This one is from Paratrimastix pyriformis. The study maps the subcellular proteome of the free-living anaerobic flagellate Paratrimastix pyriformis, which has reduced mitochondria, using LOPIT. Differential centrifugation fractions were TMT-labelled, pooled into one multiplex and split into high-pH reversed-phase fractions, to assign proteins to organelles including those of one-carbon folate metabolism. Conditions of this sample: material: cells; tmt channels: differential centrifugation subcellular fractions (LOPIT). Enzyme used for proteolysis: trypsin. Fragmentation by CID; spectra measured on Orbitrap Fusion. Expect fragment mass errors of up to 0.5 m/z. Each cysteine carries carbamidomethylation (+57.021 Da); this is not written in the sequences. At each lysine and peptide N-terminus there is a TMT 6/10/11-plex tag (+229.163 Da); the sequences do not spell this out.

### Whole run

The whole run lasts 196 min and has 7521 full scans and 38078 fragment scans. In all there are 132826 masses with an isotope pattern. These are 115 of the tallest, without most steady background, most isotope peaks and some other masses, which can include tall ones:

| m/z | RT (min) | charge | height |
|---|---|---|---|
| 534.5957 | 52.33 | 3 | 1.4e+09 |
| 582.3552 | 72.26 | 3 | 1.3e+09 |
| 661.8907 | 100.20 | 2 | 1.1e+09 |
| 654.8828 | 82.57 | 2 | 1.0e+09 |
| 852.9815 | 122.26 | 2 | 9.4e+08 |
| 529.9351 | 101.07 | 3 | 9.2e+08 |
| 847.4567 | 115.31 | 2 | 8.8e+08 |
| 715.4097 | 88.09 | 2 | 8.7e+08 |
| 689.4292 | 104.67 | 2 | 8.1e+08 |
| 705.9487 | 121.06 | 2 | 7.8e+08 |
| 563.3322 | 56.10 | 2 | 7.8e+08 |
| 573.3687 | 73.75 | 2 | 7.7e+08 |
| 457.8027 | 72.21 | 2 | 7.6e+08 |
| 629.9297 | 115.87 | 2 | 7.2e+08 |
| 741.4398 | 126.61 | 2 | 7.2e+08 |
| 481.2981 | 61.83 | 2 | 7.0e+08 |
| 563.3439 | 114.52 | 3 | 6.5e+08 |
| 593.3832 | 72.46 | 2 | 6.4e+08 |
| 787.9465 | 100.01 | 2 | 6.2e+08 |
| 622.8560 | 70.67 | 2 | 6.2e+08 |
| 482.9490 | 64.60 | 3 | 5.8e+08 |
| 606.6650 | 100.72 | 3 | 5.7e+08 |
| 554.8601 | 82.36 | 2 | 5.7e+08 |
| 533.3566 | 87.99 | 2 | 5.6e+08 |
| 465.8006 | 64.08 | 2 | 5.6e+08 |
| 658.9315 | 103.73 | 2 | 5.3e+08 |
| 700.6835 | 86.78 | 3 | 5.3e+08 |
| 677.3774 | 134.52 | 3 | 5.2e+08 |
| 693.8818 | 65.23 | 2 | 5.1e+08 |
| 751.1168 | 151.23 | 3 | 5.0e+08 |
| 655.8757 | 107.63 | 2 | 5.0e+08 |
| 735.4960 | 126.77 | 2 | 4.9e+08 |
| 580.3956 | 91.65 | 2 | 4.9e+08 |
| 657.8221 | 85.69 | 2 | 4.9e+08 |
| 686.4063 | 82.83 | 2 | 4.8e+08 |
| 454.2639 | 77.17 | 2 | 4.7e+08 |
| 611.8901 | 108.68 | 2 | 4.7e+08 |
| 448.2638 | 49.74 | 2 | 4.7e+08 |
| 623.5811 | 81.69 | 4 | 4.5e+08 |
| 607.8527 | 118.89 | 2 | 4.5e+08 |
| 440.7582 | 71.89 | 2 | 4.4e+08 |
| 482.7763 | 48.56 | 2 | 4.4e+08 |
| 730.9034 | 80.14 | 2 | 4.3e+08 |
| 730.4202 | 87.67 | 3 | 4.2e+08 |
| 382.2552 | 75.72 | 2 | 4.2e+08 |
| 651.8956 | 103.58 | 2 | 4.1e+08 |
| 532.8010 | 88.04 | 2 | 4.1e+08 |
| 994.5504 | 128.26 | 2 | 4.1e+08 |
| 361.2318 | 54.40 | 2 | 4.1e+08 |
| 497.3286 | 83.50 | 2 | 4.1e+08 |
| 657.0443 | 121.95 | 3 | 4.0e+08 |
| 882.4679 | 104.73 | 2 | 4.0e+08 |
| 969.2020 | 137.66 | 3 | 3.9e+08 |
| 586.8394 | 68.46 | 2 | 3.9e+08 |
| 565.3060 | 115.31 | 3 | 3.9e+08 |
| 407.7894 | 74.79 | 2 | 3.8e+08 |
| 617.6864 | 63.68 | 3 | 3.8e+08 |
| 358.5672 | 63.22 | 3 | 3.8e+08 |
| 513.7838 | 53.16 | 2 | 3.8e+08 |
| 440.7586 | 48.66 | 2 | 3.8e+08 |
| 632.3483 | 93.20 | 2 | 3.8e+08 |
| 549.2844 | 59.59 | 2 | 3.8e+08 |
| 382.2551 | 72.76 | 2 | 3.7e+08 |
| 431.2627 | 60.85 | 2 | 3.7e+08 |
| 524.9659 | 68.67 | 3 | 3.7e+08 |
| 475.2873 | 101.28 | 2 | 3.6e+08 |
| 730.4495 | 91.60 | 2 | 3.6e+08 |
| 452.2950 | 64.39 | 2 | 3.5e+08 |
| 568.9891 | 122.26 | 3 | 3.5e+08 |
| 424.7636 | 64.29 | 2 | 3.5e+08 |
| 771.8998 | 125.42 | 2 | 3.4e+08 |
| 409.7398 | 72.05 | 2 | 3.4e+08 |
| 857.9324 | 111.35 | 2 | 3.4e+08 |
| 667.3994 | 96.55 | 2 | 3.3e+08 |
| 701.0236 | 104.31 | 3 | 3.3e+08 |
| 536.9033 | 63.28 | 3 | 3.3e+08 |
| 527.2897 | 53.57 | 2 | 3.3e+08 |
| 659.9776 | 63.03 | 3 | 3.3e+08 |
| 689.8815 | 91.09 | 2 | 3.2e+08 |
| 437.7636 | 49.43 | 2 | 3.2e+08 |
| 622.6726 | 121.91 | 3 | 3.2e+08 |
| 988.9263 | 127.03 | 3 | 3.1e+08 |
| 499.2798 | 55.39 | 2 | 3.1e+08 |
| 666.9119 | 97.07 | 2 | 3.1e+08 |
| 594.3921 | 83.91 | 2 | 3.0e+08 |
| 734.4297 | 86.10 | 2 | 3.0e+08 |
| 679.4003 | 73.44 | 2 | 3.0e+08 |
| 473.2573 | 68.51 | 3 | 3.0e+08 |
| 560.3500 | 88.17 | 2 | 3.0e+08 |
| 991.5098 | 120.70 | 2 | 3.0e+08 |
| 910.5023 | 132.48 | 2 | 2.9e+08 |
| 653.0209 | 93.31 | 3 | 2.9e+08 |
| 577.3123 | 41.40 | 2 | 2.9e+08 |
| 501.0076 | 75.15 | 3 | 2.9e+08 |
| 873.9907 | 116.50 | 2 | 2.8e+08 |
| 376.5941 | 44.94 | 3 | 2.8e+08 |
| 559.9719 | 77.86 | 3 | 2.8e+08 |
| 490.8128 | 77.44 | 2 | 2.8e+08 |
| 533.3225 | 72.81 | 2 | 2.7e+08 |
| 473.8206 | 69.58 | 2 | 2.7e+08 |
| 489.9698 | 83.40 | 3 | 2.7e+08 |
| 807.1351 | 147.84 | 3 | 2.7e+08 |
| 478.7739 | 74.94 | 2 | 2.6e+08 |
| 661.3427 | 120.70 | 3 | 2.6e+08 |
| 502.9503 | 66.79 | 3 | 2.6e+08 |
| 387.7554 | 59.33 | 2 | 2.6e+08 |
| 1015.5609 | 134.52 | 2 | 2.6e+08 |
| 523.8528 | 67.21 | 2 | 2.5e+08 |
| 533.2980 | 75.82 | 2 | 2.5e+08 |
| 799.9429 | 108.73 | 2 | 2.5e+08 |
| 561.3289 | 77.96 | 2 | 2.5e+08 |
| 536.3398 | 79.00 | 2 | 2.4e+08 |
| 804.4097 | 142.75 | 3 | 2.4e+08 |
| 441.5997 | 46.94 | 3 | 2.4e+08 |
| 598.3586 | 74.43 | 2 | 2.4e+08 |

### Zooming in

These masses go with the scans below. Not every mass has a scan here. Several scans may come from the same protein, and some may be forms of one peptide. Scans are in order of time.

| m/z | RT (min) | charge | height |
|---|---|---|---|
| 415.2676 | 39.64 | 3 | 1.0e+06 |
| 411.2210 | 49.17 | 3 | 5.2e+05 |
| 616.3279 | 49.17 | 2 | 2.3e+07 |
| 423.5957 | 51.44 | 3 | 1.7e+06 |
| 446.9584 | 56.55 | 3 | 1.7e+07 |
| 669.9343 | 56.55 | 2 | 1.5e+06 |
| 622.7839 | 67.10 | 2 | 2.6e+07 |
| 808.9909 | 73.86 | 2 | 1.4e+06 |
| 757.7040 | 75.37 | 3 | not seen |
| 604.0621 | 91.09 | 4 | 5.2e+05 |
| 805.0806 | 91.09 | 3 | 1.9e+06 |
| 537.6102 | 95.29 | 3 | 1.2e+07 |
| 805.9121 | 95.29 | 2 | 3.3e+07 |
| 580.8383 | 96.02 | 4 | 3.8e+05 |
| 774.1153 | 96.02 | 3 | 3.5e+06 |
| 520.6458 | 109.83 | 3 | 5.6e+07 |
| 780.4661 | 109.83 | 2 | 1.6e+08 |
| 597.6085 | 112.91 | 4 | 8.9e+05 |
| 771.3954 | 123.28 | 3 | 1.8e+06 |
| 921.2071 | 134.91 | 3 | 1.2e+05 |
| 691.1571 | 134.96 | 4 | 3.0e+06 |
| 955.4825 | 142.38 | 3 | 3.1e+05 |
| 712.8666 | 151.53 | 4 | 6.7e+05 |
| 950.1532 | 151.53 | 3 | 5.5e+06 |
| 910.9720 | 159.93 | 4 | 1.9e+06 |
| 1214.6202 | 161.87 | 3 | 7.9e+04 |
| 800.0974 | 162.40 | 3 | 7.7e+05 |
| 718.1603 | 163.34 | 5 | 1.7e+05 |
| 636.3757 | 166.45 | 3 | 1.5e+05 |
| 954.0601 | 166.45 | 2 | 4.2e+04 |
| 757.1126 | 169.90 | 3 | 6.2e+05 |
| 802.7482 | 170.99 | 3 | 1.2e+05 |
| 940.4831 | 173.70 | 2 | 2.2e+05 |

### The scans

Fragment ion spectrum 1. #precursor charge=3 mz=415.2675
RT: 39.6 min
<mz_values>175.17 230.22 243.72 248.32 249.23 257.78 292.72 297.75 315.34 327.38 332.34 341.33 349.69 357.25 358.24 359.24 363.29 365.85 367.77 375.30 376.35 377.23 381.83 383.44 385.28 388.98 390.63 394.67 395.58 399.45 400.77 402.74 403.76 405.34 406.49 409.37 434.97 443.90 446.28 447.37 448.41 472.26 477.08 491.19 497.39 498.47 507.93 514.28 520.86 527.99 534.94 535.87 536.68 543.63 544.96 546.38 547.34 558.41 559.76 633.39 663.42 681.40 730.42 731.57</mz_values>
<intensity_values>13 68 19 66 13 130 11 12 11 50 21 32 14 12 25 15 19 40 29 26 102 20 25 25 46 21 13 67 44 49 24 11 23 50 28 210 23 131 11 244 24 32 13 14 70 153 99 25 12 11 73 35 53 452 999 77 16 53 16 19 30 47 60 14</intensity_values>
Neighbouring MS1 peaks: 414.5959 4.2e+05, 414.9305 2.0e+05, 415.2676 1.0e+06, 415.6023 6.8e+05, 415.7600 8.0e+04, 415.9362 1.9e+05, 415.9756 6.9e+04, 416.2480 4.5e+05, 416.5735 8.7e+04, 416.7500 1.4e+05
Plausible peptides: {"GARPSVAK": 0.85}
Source protein: Cell division control protein 48 E (PAPYR_6990, A0ABQ8UE22)
Ions assigned:
b3++ 257.78
y5++ 365.85
y1 376.35
y1 isotope 377.23
b6++ 399.45
prec-H2O+++ 409.37
y6++ 443.90
y2 447.37
y2 isotope 448.41
b3 514.28
y3 546.38
y3 isotope 547.34
y5 730.42
y5 isotope 731.57

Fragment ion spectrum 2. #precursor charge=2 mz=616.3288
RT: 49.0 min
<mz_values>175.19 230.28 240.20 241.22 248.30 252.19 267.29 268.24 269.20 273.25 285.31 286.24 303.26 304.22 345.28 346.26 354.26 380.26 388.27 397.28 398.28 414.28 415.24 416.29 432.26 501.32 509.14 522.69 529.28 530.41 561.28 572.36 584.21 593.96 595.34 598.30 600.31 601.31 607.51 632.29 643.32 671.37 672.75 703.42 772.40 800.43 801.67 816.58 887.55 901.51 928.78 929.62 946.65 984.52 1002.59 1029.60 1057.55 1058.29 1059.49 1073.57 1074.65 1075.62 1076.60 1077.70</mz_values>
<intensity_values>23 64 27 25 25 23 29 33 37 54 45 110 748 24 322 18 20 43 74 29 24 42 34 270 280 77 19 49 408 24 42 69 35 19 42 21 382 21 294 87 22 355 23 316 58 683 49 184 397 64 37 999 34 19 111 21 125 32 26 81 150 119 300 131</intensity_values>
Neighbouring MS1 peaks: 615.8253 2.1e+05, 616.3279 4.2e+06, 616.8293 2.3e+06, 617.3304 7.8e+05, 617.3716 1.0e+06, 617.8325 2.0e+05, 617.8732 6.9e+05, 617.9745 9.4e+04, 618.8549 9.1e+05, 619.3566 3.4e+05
Plausible peptides: {"DAIAAEEQR": 0.99}
Source protein: Cell division control protein 48 E (PAPYR_6990, A0ABQ8UE22)
Ions assigned:
y1 175.19
y2-H2O 285.31
y2-NH3 286.24
y2 303.26
b1 345.28
a2 388.27
y3-H2O 414.28
b2 416.29
y3 432.26
a3 501.32
b3 529.28
b3 isotope 530.41
y4 561.28
a4 572.36
b4 600.31
b4 isotope 601.31
prec-H2O++ 607.51
y5 632.29
b5 671.37
y6 703.42
b6 800.43
y7 816.58
y8 887.55
a7 901.51
b7 929.62
a8 1029.60
b8 1057.55

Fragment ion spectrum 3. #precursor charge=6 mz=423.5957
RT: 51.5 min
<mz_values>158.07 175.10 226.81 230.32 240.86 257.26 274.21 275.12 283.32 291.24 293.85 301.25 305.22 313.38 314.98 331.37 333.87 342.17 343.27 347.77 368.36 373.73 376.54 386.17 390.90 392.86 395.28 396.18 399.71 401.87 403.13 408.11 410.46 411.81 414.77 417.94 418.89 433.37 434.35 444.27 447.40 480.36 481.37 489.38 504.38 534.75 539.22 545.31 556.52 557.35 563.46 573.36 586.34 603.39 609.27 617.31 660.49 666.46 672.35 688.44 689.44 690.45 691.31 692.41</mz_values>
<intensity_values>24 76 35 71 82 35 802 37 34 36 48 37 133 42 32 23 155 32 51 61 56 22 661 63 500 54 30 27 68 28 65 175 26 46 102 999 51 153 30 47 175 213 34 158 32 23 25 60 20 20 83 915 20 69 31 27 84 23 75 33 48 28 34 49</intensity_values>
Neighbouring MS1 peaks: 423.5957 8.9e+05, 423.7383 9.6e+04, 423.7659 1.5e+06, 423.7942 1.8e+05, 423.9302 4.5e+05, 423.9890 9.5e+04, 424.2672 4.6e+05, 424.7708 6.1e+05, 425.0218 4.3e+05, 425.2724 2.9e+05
Plausible peptides: no reliable match

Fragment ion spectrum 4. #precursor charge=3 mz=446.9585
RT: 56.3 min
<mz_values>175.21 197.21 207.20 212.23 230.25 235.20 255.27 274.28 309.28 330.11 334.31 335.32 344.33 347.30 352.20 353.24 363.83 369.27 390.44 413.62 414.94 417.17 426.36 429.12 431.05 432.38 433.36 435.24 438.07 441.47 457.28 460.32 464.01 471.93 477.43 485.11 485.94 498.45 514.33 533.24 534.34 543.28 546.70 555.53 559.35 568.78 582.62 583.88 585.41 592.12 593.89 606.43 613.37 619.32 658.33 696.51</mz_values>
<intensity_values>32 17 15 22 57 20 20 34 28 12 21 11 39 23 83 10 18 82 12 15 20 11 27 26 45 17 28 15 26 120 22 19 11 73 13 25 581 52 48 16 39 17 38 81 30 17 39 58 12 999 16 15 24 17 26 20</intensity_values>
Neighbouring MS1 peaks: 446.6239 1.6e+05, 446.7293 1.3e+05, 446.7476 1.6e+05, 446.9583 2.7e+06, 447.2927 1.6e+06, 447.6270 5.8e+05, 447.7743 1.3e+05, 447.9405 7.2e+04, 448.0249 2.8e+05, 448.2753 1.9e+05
Plausible peptides: {"NLGVKPPR": 0.99}
Source protein: Cell division control protein 48 E (PAPYR_6990, A0ABQ8UE22)
Ions assigned:
y1 175.21
b1 344.33
y3-NH3 352.20
y3-NH3 isotope 353.24
y3 369.27
b2 457.28
b5++ 485.94
y7++ 498.45
b3 514.33
b4 613.37

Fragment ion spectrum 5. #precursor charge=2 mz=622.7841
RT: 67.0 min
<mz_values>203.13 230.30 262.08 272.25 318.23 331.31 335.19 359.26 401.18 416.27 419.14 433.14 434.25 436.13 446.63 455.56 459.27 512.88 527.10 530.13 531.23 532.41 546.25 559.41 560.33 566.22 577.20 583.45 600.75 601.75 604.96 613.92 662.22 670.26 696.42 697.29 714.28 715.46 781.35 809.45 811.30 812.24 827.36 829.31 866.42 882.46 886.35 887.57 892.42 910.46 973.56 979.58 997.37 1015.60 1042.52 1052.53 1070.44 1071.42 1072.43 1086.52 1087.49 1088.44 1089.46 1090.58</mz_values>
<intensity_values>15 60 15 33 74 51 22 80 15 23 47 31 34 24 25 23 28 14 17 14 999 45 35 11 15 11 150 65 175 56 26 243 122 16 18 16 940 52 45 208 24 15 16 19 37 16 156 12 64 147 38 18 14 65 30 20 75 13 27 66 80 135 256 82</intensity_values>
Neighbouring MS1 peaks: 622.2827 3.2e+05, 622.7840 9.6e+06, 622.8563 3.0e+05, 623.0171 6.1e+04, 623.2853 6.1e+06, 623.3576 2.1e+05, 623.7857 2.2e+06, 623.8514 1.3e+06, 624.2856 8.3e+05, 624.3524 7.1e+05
Plausible peptides: {"EGDMFTCR": 0.99}
Source protein: Cell division control protein 48 E (PAPYR_6990, A0ABQ8UE22)
Ions assigned:
a1 331.31
y2 335.19
b1 359.26
b2 416.27
y3-NH3 419.14
y3 436.13
b3 531.23
b3 isotope 532.41
prec-H2O++ 613.92
b4 662.22
y5 714.28
y5 isotope 715.46
a5 781.35
b5 809.45
y6-H2O 811.30
y7 886.35
b6-H2O 892.42
b6 910.46
a7 1042.52
b7 1070.44
b7 isotope 1071.42

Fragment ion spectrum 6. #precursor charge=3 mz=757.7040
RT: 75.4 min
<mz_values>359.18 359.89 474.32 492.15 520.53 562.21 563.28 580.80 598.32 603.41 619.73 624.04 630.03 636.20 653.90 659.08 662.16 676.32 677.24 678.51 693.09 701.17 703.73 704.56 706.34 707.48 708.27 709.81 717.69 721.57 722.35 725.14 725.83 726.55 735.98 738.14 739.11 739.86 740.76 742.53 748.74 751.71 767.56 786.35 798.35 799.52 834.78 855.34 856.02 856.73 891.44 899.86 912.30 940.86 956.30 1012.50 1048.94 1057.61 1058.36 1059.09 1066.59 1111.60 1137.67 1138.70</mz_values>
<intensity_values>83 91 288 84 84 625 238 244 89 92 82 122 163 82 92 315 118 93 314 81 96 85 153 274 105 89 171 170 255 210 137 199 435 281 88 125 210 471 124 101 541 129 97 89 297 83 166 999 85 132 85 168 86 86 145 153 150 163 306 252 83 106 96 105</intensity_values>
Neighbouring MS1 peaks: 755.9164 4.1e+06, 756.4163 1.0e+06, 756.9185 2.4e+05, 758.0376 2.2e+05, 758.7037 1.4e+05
Plausible peptides: {"EDEKAEVGYDDIGGCR": 0.99}
Source protein: Cell division control protein 48 E (PAPYR_6990, A0ABQ8UE22)
Ions assigned:
b1 359.18
b2 474.32
y5 562.21
y5 isotope 563.28
b6++ 580.80
b3 603.41
b8++ 659.08
y6 677.24
y13++ 834.78
b11++ 855.34
y9 1012.50
b15++ 1048.94
y10 1111.60

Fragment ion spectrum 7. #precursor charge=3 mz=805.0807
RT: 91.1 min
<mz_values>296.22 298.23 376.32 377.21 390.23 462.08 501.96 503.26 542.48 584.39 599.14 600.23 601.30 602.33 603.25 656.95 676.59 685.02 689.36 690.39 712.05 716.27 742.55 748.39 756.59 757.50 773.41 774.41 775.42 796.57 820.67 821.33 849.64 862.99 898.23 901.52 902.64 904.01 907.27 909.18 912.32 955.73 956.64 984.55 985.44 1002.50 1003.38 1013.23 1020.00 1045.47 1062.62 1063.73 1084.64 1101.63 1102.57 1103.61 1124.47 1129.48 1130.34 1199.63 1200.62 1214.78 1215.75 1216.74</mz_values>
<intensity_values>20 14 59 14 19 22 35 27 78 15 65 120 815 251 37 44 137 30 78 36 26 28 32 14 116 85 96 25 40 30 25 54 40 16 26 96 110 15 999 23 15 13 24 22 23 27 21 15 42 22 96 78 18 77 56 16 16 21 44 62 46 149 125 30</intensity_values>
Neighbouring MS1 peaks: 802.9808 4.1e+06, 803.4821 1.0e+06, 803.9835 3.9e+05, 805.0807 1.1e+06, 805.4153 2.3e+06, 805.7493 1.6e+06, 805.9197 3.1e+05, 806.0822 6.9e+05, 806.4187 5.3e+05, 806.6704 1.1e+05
Plausible peptides: {"CIVSPDTVIHCEGDPQK": 0.99}
Source protein: Cell division control protein 48 E (PAPYR_6990, A0ABQ8UE22)
Ions assigned:
y1 376.32
y1 isotope 377.21
b1 390.23
b2 503.26
y8++ 600.23
y3 601.30
y9++ 656.95
b10++ 676.59
b4 689.36
b4 isotope 690.39
b11++ 756.59
y5 773.41
y5 isotope 774.41
b13++ 849.64
b6 901.52
y6 902.64
b14++ 907.27
b7-H2O 984.55
b7 1002.50
b7 isotope 1003.38
y7 1062.62
y7 isotope 1063.73
b8 1101.63
b8 isotope 1102.57
y8 1199.63
y8 isotope 1200.62
b9 1214.78
b9 isotope 1215.75

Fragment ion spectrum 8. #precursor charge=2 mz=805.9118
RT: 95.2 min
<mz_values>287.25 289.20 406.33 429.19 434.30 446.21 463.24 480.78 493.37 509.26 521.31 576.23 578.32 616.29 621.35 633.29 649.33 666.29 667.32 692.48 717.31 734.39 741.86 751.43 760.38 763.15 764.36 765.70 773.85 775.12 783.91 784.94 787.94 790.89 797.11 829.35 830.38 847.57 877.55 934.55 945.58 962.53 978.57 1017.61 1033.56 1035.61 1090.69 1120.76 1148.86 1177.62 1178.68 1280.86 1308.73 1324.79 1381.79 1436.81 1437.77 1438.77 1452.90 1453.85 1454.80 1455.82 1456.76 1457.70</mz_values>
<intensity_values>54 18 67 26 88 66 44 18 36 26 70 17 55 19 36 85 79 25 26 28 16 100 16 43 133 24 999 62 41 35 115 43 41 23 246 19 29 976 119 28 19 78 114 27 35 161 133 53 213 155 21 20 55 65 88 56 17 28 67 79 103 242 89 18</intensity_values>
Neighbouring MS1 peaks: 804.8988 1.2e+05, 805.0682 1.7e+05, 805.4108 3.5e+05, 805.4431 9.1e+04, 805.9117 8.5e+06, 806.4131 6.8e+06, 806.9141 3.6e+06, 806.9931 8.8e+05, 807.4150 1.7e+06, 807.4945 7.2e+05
Plausible peptides: {"GFSGADLTGICQR": 0.99}
Source protein: Cell division control protein 48 E (PAPYR_6990, A0ABQ8UE22)
Ions assigned:
b1 287.25
a2 406.33
b2 434.30
y3-NH3 446.21
y3 463.24
a3 493.37
b3 521.31
b4 578.32
a5 621.35
y5 633.29
b5 649.33
y6 734.39
b6 764.36
prec-H2O++ 797.11
y7-NH3 830.38
y7 847.57
b7 877.55
y8 962.53
b8 978.57
b9-H2O 1017.61
y9 1033.56
b9 1035.61
y10 1090.69
a10 1120.76
b10 1148.86
y11 1177.62
y11 isotope 1178.68
b11 1308.73
y12 1324.79
b12 1436.81
b12 isotope 1437.77

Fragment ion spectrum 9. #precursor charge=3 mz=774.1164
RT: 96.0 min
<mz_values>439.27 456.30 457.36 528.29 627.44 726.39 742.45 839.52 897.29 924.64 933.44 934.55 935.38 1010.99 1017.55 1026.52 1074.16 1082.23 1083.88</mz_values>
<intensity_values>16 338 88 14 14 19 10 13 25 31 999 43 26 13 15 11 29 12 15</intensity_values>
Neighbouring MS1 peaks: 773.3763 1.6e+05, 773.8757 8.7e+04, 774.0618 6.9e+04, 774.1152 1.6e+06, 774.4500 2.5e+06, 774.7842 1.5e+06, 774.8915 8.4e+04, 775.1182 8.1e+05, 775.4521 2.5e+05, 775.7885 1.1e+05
Plausible peptides: {"AQVVVIGATNRPNSLDPALR": 0.90}
Source protein: Cell division control protein 48 E (PAPYR_6990, A0ABQ8UE22)
Ions assigned:
y4 456.30
y4 isotope 457.36
b3 528.29
b6 839.52
y17++ 897.29
b16++ 933.44

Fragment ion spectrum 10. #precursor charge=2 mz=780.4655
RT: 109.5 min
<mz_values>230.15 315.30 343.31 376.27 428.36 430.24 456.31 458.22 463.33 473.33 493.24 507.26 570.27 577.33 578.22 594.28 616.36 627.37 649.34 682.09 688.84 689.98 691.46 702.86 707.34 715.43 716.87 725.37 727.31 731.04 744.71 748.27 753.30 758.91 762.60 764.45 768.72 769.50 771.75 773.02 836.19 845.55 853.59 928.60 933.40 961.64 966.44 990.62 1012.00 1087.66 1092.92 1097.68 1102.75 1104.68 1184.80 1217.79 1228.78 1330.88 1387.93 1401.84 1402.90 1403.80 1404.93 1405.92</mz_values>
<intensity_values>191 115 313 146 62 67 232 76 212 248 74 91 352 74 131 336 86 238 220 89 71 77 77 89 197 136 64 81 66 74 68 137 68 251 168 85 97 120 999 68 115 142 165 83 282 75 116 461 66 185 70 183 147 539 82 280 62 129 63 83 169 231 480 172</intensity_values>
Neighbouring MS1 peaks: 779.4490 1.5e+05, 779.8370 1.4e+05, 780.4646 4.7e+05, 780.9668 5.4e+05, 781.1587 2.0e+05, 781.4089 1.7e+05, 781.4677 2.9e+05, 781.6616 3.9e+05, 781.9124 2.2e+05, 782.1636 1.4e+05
Plausible peptides: {"LINGPEIMSK": 0.99}
Source protein: Cell division control protein 48 E (PAPYR_6990, A0ABQ8UE22)
Ions assigned:
a1 315.30
b1 343.31
y1 376.27
a2 428.36
b2 456.31
y6-H2O++ 458.22
y2 463.33
b3 570.27
y3-NH3 577.33
y3 594.28
b4 627.37
y4 707.34
prec-H2O++ 771.75
b6 853.59
y6 933.40
b7 966.44
y7 990.62
y8-NH3 1087.66
b8 1097.68
y8 1104.68
b9 1184.80
y9 1217.79

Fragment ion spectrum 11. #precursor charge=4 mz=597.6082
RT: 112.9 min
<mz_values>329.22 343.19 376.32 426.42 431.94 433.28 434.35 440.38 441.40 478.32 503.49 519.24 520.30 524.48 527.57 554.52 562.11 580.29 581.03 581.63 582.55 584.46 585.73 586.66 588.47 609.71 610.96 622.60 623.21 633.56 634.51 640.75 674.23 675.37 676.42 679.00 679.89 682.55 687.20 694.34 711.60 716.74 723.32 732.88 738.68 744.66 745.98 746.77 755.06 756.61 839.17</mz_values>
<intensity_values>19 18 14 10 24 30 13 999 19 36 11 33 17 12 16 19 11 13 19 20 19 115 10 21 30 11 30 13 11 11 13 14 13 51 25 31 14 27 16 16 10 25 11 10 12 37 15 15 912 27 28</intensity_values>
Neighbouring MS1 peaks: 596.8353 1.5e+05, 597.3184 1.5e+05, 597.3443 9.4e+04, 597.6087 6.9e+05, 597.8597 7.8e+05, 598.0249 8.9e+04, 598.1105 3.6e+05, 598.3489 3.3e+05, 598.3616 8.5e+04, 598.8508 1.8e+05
Plausible peptides: {"ILGATNRPDILDPAILRPGR": 0.90}
Source protein: Cell division control protein 48 E (PAPYR_6990, A0ABQ8UE22)
Ions assigned:
y8++ 440.38
b4 584.46
y11++ 610.96
y19+++ 682.55
b12++ 755.06
b14++ 839.17

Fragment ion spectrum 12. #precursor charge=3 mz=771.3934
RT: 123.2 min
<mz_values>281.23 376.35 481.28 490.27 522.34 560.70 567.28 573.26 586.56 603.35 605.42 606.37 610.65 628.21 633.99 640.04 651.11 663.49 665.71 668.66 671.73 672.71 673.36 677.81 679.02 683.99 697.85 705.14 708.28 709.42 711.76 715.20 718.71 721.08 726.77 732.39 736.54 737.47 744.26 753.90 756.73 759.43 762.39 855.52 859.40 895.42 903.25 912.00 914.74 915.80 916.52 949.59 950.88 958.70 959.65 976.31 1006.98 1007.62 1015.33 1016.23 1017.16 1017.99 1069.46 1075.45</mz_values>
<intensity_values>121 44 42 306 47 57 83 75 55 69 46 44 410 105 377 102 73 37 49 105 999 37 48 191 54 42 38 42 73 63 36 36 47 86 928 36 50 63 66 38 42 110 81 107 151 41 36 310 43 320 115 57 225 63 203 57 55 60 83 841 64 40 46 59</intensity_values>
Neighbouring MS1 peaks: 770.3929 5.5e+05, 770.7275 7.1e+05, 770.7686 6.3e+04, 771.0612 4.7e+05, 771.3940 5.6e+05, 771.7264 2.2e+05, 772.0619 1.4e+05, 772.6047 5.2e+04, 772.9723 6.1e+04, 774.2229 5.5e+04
Plausible peptides: {"ATYNDSGVTVVDEEIPFAR": 0.80}
Source protein: non-specific serine/threonine protein kinase (PAPYR_2019, A0ABQ8UV66), if the peptide is right
Ions assigned:
y4 490.27
y5 603.35
b10-H2O++ 610.65
b11++ 668.66
b12++ 726.77
y6 732.39
b14++ 855.52
b15++ 912.00
y9 1075.45

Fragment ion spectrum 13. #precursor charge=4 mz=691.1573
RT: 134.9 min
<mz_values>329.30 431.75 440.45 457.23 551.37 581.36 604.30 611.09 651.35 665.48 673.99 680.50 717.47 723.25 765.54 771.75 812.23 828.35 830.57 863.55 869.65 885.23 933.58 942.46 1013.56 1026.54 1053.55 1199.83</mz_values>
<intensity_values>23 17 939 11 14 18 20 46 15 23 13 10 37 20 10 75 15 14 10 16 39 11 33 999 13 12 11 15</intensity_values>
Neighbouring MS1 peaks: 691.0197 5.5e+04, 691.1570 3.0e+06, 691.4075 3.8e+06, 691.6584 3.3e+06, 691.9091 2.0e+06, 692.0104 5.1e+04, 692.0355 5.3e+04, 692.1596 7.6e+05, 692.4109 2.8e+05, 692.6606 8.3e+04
Against scan 11, the neutral mass is about 374.20 Da heavier. The peaks in common include that scan's y8++ and y11++. Moved by the same mass, divided by the ion's charge: scan 11's b12++ to 942.46 (b15++ here).
Plausible peptides: {"NLFILGATNRPDILDPAILRPGR": 0.99}
Source protein: Cell division control protein 48 E (PAPYR_6990, A0ABQ8UE22)
Ions assigned:
y3 329.30
y8++ 440.45
b3 604.30
y11++ 611.09
b10++ 665.48
b4 717.47
b12++ 771.75
b6-H2O 869.65
b15++ 942.46

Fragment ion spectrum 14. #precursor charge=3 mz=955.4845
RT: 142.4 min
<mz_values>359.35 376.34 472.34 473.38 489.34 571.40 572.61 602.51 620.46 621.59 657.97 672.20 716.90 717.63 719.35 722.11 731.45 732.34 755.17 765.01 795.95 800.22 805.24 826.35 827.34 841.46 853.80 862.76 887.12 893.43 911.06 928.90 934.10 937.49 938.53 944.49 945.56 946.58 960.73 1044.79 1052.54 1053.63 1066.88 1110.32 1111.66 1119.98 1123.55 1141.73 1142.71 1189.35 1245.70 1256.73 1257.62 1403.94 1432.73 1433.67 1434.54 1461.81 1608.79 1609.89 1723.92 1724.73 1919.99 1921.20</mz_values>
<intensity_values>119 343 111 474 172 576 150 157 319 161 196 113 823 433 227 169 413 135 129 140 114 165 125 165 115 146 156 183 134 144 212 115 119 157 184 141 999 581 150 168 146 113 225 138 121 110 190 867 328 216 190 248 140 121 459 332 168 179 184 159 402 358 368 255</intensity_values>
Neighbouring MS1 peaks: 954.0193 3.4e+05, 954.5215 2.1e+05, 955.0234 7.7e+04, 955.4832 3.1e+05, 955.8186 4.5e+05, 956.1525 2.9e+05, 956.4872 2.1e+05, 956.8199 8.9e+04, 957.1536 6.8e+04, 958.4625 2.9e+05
Plausible peptides: {"ELGPEAM[+15.9949]ETEEFDPVPEVMIK": 0.99}
Source protein: Cell division control protein 48 E (PAPYR_6990, A0ABQ8UE22)
Ions assigned:
b1 359.35
y1 376.34
b2 472.34
y6++ 473.38
y2 489.34
y8++ 571.40
y3-H2O or b9++ 602.51
y3 620.46
y3 isotope 621.59
b10-H2O++ 657.97
b11++ 731.45
b12-H2O++ 795.95
b12++ 805.24
b6 826.35
b13++ 862.76
b14++ 911.06
y14-H2O++ 937.49
y6 945.56
b15++ 960.73
y7 1044.79
y17++ 1119.98
y8 1141.73
y8 isotope 1142.71
y9 1256.73
y9 isotope 1257.62
y10 1403.94
b11 1461.81
b12 1608.79
b12 isotope 1609.89
b13 1723.92
b13 isotope 1724.73
b15 1919.99

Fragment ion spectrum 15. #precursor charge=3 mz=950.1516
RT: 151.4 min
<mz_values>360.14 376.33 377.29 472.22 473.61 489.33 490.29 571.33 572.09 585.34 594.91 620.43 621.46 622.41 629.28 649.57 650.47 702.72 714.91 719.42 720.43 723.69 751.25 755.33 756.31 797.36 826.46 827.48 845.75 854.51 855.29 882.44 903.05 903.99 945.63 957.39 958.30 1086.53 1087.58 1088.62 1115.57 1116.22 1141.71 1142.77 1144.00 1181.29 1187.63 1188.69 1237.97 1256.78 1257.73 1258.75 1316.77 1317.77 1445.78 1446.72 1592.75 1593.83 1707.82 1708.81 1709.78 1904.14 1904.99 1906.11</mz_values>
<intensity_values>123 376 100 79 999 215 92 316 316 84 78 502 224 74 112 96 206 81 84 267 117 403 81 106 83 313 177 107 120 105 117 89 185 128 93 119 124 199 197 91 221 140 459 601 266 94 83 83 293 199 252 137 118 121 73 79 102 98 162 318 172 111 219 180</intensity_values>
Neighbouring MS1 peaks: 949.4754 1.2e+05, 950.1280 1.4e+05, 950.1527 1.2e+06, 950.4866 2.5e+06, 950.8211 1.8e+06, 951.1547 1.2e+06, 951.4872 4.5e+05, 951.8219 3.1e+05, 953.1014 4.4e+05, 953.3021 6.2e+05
Relative to scan 14, this peptide measures about 16.00 Da lighter. Recurring here: scan 14's y1, y2, y3, y6, y6++, y8, y8++ and y9. Moved by the same mass, divided by the ion's charge: scan 14's b11 to 1445.78, b11++ to 723.69, b12 to 1592.75, b12++ to 797.36, b13 to 1707.82.
Plausible peptides: {"ELGPEAMETEEFDPVPEVMIK": 0.99}
Source protein: Cell division control protein 48 E (PAPYR_6990, A0ABQ8UE22)
Ions assigned:
y1 376.33
y1 isotope 377.29
b2 472.22
y6++ 473.61
y2 489.33
y2 isotope 490.29
y8++ 571.33
y3 620.43
y3 isotope 621.46
y10++ 702.72
y4 719.42
y4 isotope 720.43
b11++ 723.69
b5 755.33
b12++ 797.36
b6 826.46
b6 isotope 827.48
b13++ 854.51
y13++ 882.44
b14++ 903.05
y6 945.63
b7 957.39
b8 1086.53
y8 1141.71
b9 1187.63
y9 1256.78
b10 1316.77
b10 isotope 1317.77
b11 1445.78
b11 isotope 1446.72
b12 1592.75
b12 isotope 1593.83
b13 1707.82

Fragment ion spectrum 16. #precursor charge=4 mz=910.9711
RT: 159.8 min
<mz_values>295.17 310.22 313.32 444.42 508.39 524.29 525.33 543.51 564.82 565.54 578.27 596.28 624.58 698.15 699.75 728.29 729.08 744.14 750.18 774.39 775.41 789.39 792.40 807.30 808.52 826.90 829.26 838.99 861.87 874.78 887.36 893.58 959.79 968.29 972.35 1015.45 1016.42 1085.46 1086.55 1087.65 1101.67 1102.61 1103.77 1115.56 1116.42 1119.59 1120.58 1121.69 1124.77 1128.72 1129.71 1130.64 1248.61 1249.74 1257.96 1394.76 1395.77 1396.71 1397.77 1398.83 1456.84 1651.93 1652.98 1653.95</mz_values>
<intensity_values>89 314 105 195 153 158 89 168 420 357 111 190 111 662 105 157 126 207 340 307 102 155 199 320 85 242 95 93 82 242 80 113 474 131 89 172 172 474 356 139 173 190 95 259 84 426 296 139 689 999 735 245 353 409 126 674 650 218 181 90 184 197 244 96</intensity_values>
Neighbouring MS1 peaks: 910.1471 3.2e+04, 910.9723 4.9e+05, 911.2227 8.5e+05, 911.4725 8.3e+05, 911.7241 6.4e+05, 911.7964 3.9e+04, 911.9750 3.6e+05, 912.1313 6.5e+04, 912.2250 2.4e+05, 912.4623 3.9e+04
Plausible peptides: {"GSLATDIQLPETPVPSVPGSAPPPPPQDDAGLYQ": 0.60}
Source protein: Cell division control protein 48 E (PAPYR_6990, A0ABQ8UE22), if the peptide is right
Ions assigned:
y2 310.22
b7++ 444.42
b6 774.39
b6 isotope 775.41
b17++ 968.29
b8 1015.45
b9 1128.72
b9 isotope 1129.71
y13 1394.76
y13 isotope 1395.77
b14 1651.93
b14 isotope 1652.98

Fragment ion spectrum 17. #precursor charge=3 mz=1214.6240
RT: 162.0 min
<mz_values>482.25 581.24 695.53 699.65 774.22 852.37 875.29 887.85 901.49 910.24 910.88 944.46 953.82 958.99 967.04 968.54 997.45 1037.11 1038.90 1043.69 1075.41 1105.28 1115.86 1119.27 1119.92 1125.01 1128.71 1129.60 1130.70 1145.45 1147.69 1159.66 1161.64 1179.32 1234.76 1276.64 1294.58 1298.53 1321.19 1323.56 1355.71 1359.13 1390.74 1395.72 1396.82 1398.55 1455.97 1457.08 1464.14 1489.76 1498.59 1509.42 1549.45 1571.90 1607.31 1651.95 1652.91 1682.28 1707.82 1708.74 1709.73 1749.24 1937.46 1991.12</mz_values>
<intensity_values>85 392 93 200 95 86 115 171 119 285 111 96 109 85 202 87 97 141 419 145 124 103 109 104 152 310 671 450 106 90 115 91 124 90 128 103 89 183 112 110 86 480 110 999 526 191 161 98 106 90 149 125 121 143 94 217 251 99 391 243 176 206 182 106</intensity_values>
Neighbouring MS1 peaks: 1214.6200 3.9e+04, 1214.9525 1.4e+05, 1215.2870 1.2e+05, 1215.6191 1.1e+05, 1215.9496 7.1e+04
Plausible peptides: {"GSLATDIQLPETPVPSVPGSAPPPPPQDDAGLYQ[+0.9840]": 0.60, "GSLATDIQLPETPVPSVPGSAPPPPPQ[+0.9840]DDAGLYQ": 0.20}
The fragments leave the site open.
Source protein: Cell division control protein 48 E (PAPYR_6990, A0ABQ8UE22), if the peptide is right
Ions assigned, assuming the first:
b15++ 875.29
y8 910.24
b9 1128.71
b9 isotope 1129.60
y12 1298.53
y13 1395.72
y13 isotope 1396.82
b12 1455.97
b12 isotope 1457.08
b14 1651.95
b14 isotope 1652.91
y17 1707.82
y17 isotope 1708.74
y20 1991.12

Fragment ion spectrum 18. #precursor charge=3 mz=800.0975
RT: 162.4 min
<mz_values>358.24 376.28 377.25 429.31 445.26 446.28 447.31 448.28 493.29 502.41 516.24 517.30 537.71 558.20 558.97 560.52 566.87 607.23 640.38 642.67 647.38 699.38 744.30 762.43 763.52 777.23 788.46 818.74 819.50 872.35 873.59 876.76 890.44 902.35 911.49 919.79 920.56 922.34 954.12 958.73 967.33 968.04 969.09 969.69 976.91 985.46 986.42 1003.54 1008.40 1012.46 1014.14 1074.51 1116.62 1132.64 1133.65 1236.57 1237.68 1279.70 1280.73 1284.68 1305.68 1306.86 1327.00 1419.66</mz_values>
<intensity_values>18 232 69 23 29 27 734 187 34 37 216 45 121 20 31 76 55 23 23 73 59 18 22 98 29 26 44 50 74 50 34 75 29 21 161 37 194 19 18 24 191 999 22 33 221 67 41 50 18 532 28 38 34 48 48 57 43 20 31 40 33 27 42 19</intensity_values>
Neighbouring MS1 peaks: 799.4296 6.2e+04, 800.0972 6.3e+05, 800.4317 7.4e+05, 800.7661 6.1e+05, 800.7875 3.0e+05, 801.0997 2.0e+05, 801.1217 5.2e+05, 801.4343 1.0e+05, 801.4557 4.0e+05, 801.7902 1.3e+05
Plausible peptides: {"QSAPCVLFFDELDSIAK": 0.99}
Source protein: Cell division control protein 48 E (PAPYR_6990, A0ABQ8UE22)
Ions assigned:
y1 376.28
y1 isotope 377.25
y2-H2O 429.31
b2 445.26
y2 447.31
y2 isotope 448.28
b3 516.24
b3 isotope 517.30
b8++ 566.87
b9++ 640.38
y4 647.38
y5 762.43
y5 isotope 763.52
b6 872.35
b15++ 976.91
b7 985.46
b7 isotope 986.42
b16++ 1012.46
b8 1132.64
b9 1279.70

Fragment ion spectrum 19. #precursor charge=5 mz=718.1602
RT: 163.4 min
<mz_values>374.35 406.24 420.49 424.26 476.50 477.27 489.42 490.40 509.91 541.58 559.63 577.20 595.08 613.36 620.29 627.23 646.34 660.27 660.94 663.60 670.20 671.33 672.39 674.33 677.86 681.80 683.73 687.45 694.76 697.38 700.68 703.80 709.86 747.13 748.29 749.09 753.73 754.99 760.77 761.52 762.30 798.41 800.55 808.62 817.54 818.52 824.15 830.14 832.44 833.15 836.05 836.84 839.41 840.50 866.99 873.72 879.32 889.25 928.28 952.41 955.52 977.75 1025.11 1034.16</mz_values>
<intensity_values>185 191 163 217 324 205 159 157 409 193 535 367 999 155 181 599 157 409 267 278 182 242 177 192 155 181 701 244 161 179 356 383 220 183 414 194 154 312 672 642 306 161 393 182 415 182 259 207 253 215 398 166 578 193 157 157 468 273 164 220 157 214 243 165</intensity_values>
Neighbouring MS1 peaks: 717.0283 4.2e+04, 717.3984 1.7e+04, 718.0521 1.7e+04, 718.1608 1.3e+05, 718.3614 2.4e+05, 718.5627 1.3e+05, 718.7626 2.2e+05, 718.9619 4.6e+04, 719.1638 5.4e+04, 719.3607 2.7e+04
Plausible peptides: {"M[+15.9949]SLFDIEDETIDAEVLNSMAVTQEHFK": 0.99}
Source protein: Cell division control protein 48 E (PAPYR_6990, A0ABQ8UE22)
Ions assigned:
y6++ 509.91
b3 577.20
y3 660.27
y10++ 703.80
y18+++ 754.99
y12++ 817.54
y20+++ 836.05
b5 839.41
b5 isotope 840.50
y13++ 866.99
y21+++ 879.32
b6 952.41
b16++ 1034.16

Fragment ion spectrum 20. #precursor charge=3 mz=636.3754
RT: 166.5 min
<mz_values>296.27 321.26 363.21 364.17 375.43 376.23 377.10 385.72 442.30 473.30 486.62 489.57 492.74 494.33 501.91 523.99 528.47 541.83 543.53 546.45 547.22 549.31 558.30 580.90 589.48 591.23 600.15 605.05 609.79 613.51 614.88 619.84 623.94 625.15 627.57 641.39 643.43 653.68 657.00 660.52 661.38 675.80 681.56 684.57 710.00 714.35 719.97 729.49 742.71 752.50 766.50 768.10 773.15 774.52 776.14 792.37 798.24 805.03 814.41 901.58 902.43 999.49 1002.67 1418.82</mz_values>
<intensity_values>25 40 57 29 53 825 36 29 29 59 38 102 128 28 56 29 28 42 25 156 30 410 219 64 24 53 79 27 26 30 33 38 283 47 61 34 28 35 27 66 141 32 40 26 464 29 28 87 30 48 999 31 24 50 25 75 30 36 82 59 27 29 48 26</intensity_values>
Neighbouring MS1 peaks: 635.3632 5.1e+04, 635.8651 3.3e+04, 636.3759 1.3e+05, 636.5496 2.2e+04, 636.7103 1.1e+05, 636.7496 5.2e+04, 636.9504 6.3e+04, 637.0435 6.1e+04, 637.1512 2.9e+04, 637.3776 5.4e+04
Plausible peptides: {"IVSQMLTLMDGIK": 0.99}
Source protein: Cell division control protein 48 E (PAPYR_6990, A0ABQ8UE22)
Ions assigned:
y1 376.23
y1 isotope 377.10
y2 489.57
b7-H2O++ 492.74
b7++ 501.91
y3-H2O 528.47
y3 546.45
b8-H2O++ 549.31
b8++ 558.30
b9++ 623.94
y4-H2O 643.43
y4 661.38
b11++ 710.00
b12++ 766.50
y5 792.37
b6 901.58
b6 isotope 902.43
b7 1002.67
b11 1418.82

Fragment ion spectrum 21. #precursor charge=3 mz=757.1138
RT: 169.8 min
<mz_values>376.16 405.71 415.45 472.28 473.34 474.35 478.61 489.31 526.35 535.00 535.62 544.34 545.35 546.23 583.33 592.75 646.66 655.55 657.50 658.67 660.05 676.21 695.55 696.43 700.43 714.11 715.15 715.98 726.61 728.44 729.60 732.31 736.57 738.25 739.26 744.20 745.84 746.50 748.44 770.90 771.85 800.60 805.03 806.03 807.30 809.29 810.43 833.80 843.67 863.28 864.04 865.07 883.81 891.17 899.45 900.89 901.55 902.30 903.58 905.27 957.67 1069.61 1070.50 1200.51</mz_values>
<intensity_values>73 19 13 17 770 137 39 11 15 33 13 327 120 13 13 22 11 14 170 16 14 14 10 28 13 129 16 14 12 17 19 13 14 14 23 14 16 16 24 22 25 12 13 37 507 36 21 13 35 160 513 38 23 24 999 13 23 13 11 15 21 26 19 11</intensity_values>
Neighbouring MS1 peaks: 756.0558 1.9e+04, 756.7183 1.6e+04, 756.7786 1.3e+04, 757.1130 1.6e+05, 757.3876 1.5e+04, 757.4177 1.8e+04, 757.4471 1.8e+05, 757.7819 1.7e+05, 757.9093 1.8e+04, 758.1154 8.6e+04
Plausible peptides: {"NAPAIIFIDEIDAIAPK": 0.99}
Source protein: Cell division control protein 48 E (PAPYR_6990, A0ABQ8UE22)
Ions assigned:
y1 376.16
y2 473.34
y2 isotope 474.35
y3 544.34
y3 isotope 545.35
b5 696.43
b11++ 714.11
b13++ 807.30
b14++ 863.28
b15++ 899.45
b8 1069.61
b8 isotope 1070.50

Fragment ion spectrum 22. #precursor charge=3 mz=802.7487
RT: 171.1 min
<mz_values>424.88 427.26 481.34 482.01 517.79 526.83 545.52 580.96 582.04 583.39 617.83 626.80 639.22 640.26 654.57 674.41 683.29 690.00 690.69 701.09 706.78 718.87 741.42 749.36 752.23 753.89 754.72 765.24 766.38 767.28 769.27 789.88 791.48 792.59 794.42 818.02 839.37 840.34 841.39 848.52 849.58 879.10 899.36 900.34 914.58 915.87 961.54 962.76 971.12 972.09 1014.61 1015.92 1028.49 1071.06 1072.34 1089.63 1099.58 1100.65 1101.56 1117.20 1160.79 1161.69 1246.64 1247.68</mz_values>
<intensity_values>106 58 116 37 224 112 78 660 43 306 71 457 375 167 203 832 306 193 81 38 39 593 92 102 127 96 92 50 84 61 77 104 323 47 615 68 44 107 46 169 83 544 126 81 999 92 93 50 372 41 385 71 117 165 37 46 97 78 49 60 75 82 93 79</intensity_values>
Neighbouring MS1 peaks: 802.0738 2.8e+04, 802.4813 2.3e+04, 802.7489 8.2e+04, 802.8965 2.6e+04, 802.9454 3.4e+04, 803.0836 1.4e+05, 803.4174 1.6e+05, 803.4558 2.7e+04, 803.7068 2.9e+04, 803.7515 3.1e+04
Plausible peptides: {"YAGLDVLQAFAEFIPDHDR": 0.90}
Source protein: non-specific serine/threonine protein kinase (PAPYR_2019, A0ABQ8UV66)
Ions assigned:
b6++ 424.88
y3 427.26
b7++ 481.34
b9++ 580.96
y5 639.22
y5 isotope 640.26
b10++ 654.57
b11++ 690.00
b5 749.36
y6 752.23
b6 848.52
b6 isotope 849.58
y7 899.36
y7 isotope 900.34
b7 961.54
y8 1028.49
b8 1089.63
y9 1099.58
y9 isotope 1100.65
b9 1160.79
y10 1246.64
y10 isotope 1247.68

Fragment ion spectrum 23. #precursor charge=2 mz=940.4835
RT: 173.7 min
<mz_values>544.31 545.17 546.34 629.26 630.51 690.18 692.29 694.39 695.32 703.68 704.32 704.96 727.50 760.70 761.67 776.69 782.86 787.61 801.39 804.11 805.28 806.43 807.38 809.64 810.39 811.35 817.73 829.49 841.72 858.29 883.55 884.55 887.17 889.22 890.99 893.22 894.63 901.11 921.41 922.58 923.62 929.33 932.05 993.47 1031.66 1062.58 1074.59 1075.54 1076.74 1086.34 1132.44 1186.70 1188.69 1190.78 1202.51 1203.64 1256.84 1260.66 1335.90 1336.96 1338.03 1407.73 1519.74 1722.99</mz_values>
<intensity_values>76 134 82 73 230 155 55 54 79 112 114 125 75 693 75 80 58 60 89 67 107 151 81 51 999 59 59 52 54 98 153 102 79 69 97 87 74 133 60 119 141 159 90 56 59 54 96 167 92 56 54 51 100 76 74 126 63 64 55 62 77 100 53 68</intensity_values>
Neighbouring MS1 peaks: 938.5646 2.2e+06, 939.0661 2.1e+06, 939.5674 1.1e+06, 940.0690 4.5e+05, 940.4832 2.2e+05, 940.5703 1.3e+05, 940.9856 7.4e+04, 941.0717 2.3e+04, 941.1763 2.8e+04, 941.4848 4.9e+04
Plausible peptides: unidentified

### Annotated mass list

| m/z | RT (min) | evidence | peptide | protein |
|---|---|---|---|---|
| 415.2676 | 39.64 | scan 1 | GARPSVAK | Cell division control protein 48 E (A0ABQ8UE22) |
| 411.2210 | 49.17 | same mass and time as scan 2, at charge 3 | DAIAAEEQR | Cell division control protein 48 E (A0ABQ8UE22) |
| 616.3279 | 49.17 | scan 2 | DAIAAEEQR | Cell division control protein 48 E (A0ABQ8UE22) |
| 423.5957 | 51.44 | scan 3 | unknown | - |
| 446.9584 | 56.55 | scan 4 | NLGVKPPR | Cell division control protein 48 E (A0ABQ8UE22) |
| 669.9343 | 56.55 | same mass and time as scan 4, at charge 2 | NLGVKPPR | Cell division control protein 48 E (A0ABQ8UE22) |
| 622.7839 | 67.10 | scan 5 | EGDMFTCR | Cell division control protein 48 E (A0ABQ8UE22) |
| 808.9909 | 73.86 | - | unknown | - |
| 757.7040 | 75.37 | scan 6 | EDEKAEVGYDDIGGCR | Cell division control protein 48 E (A0ABQ8UE22) |
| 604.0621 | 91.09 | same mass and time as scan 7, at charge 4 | CIVSPDTVIHCEGDPQK | Cell division control protein 48 E (A0ABQ8UE22) |
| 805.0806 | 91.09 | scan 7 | CIVSPDTVIHCEGDPQK | Cell division control protein 48 E (A0ABQ8UE22) |
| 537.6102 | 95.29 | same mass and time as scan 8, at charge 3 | GFSGADLTGICQR | Cell division control protein 48 E (A0ABQ8UE22) |
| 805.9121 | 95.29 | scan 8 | GFSGADLTGICQR | Cell division control protein 48 E (A0ABQ8UE22) |
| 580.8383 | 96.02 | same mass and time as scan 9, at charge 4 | AQVVVIGATNRPNSLDPALR | Cell division control protein 48 E (A0ABQ8UE22) |
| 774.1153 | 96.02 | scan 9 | AQVVVIGATNRPNSLDPALR | Cell division control protein 48 E (A0ABQ8UE22) |
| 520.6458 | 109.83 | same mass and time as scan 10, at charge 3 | LINGPEIMSK | Cell division control protein 48 E (A0ABQ8UE22) |
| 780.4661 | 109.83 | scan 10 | LINGPEIMSK | Cell division control protein 48 E (A0ABQ8UE22) |
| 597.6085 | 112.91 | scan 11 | ILGATNRPDILDPAILRPGR | Cell division control protein 48 E (A0ABQ8UE22) |
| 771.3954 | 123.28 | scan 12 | ATYNDSGVTVVDEEIPFAR (uncertain) | non-specific serine/threonine protein kinase (A0ABQ8UV66), if the peptide is right |
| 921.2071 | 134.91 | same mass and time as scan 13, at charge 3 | NLFILGATNRPDILDPAILRPGR | Cell division control protein 48 E (A0ABQ8UE22) |
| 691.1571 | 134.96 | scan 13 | NLFILGATNRPDILDPAILRPGR | Cell division control protein 48 E (A0ABQ8UE22) |
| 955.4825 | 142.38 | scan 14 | ELGPEAM[+15.9949]ETEEFDPVPEVMIK | Cell division control protein 48 E (A0ABQ8UE22) |
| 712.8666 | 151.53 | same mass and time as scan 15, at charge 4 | ELGPEAMETEEFDPVPEVMIK | Cell division control protein 48 E (A0ABQ8UE22) |
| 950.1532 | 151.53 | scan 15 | ELGPEAMETEEFDPVPEVMIK | Cell division control protein 48 E (A0ABQ8UE22) |
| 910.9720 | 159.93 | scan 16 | GSLATDIQLPETPVPSVPGSAPPPPPQDDAGLYQ (uncertain) | Cell division control protein 48 E (A0ABQ8UE22), if the peptide is right |
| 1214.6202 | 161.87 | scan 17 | GSLATDIQLPETPVPSVPGSAPPPPPQDDAGLYQ[+0.9840] (uncertain) | Cell division control protein 48 E (A0ABQ8UE22), if the peptide is right |
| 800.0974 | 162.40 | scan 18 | QSAPCVLFFDELDSIAK | Cell division control protein 48 E (A0ABQ8UE22) |
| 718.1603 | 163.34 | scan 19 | M[+15.9949]SLFDIEDETIDAEVLNSMAVTQEHFK | Cell division control protein 48 E (A0ABQ8UE22) |
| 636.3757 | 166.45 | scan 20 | IVSQMLTLMDGIK | Cell division control protein 48 E (A0ABQ8UE22) |
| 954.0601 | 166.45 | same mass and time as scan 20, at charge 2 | IVSQMLTLMDGIK | Cell division control protein 48 E (A0ABQ8UE22) |
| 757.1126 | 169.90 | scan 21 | NAPAIIFIDEIDAIAPK | Cell division control protein 48 E (A0ABQ8UE22) |
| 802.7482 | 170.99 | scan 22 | YAGLDVLQAFAEFIPDHDR | non-specific serine/threonine protein kinase (A0ABQ8UV66) |
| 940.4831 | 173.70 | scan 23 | unknown | - |

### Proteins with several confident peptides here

- Scans 1, 2, 4, 5, 6, 7, 8, 9, 10, 11, 13, 14, 15, 18, 19, 20 and 21: 16 peptides of Cell division control protein 48 E (PAPYR_6990, A0ABQ8UE22). These scans cover residues 217-224, 243-259, 261-276, 298-305, 334-343, 362-378, 390-402, 405-424, 493-519, 634-650, 682-704, 747-759, 767-775, 778-798 and 806-813 of its 864 residues. Scans 16 and 17 may belong here too.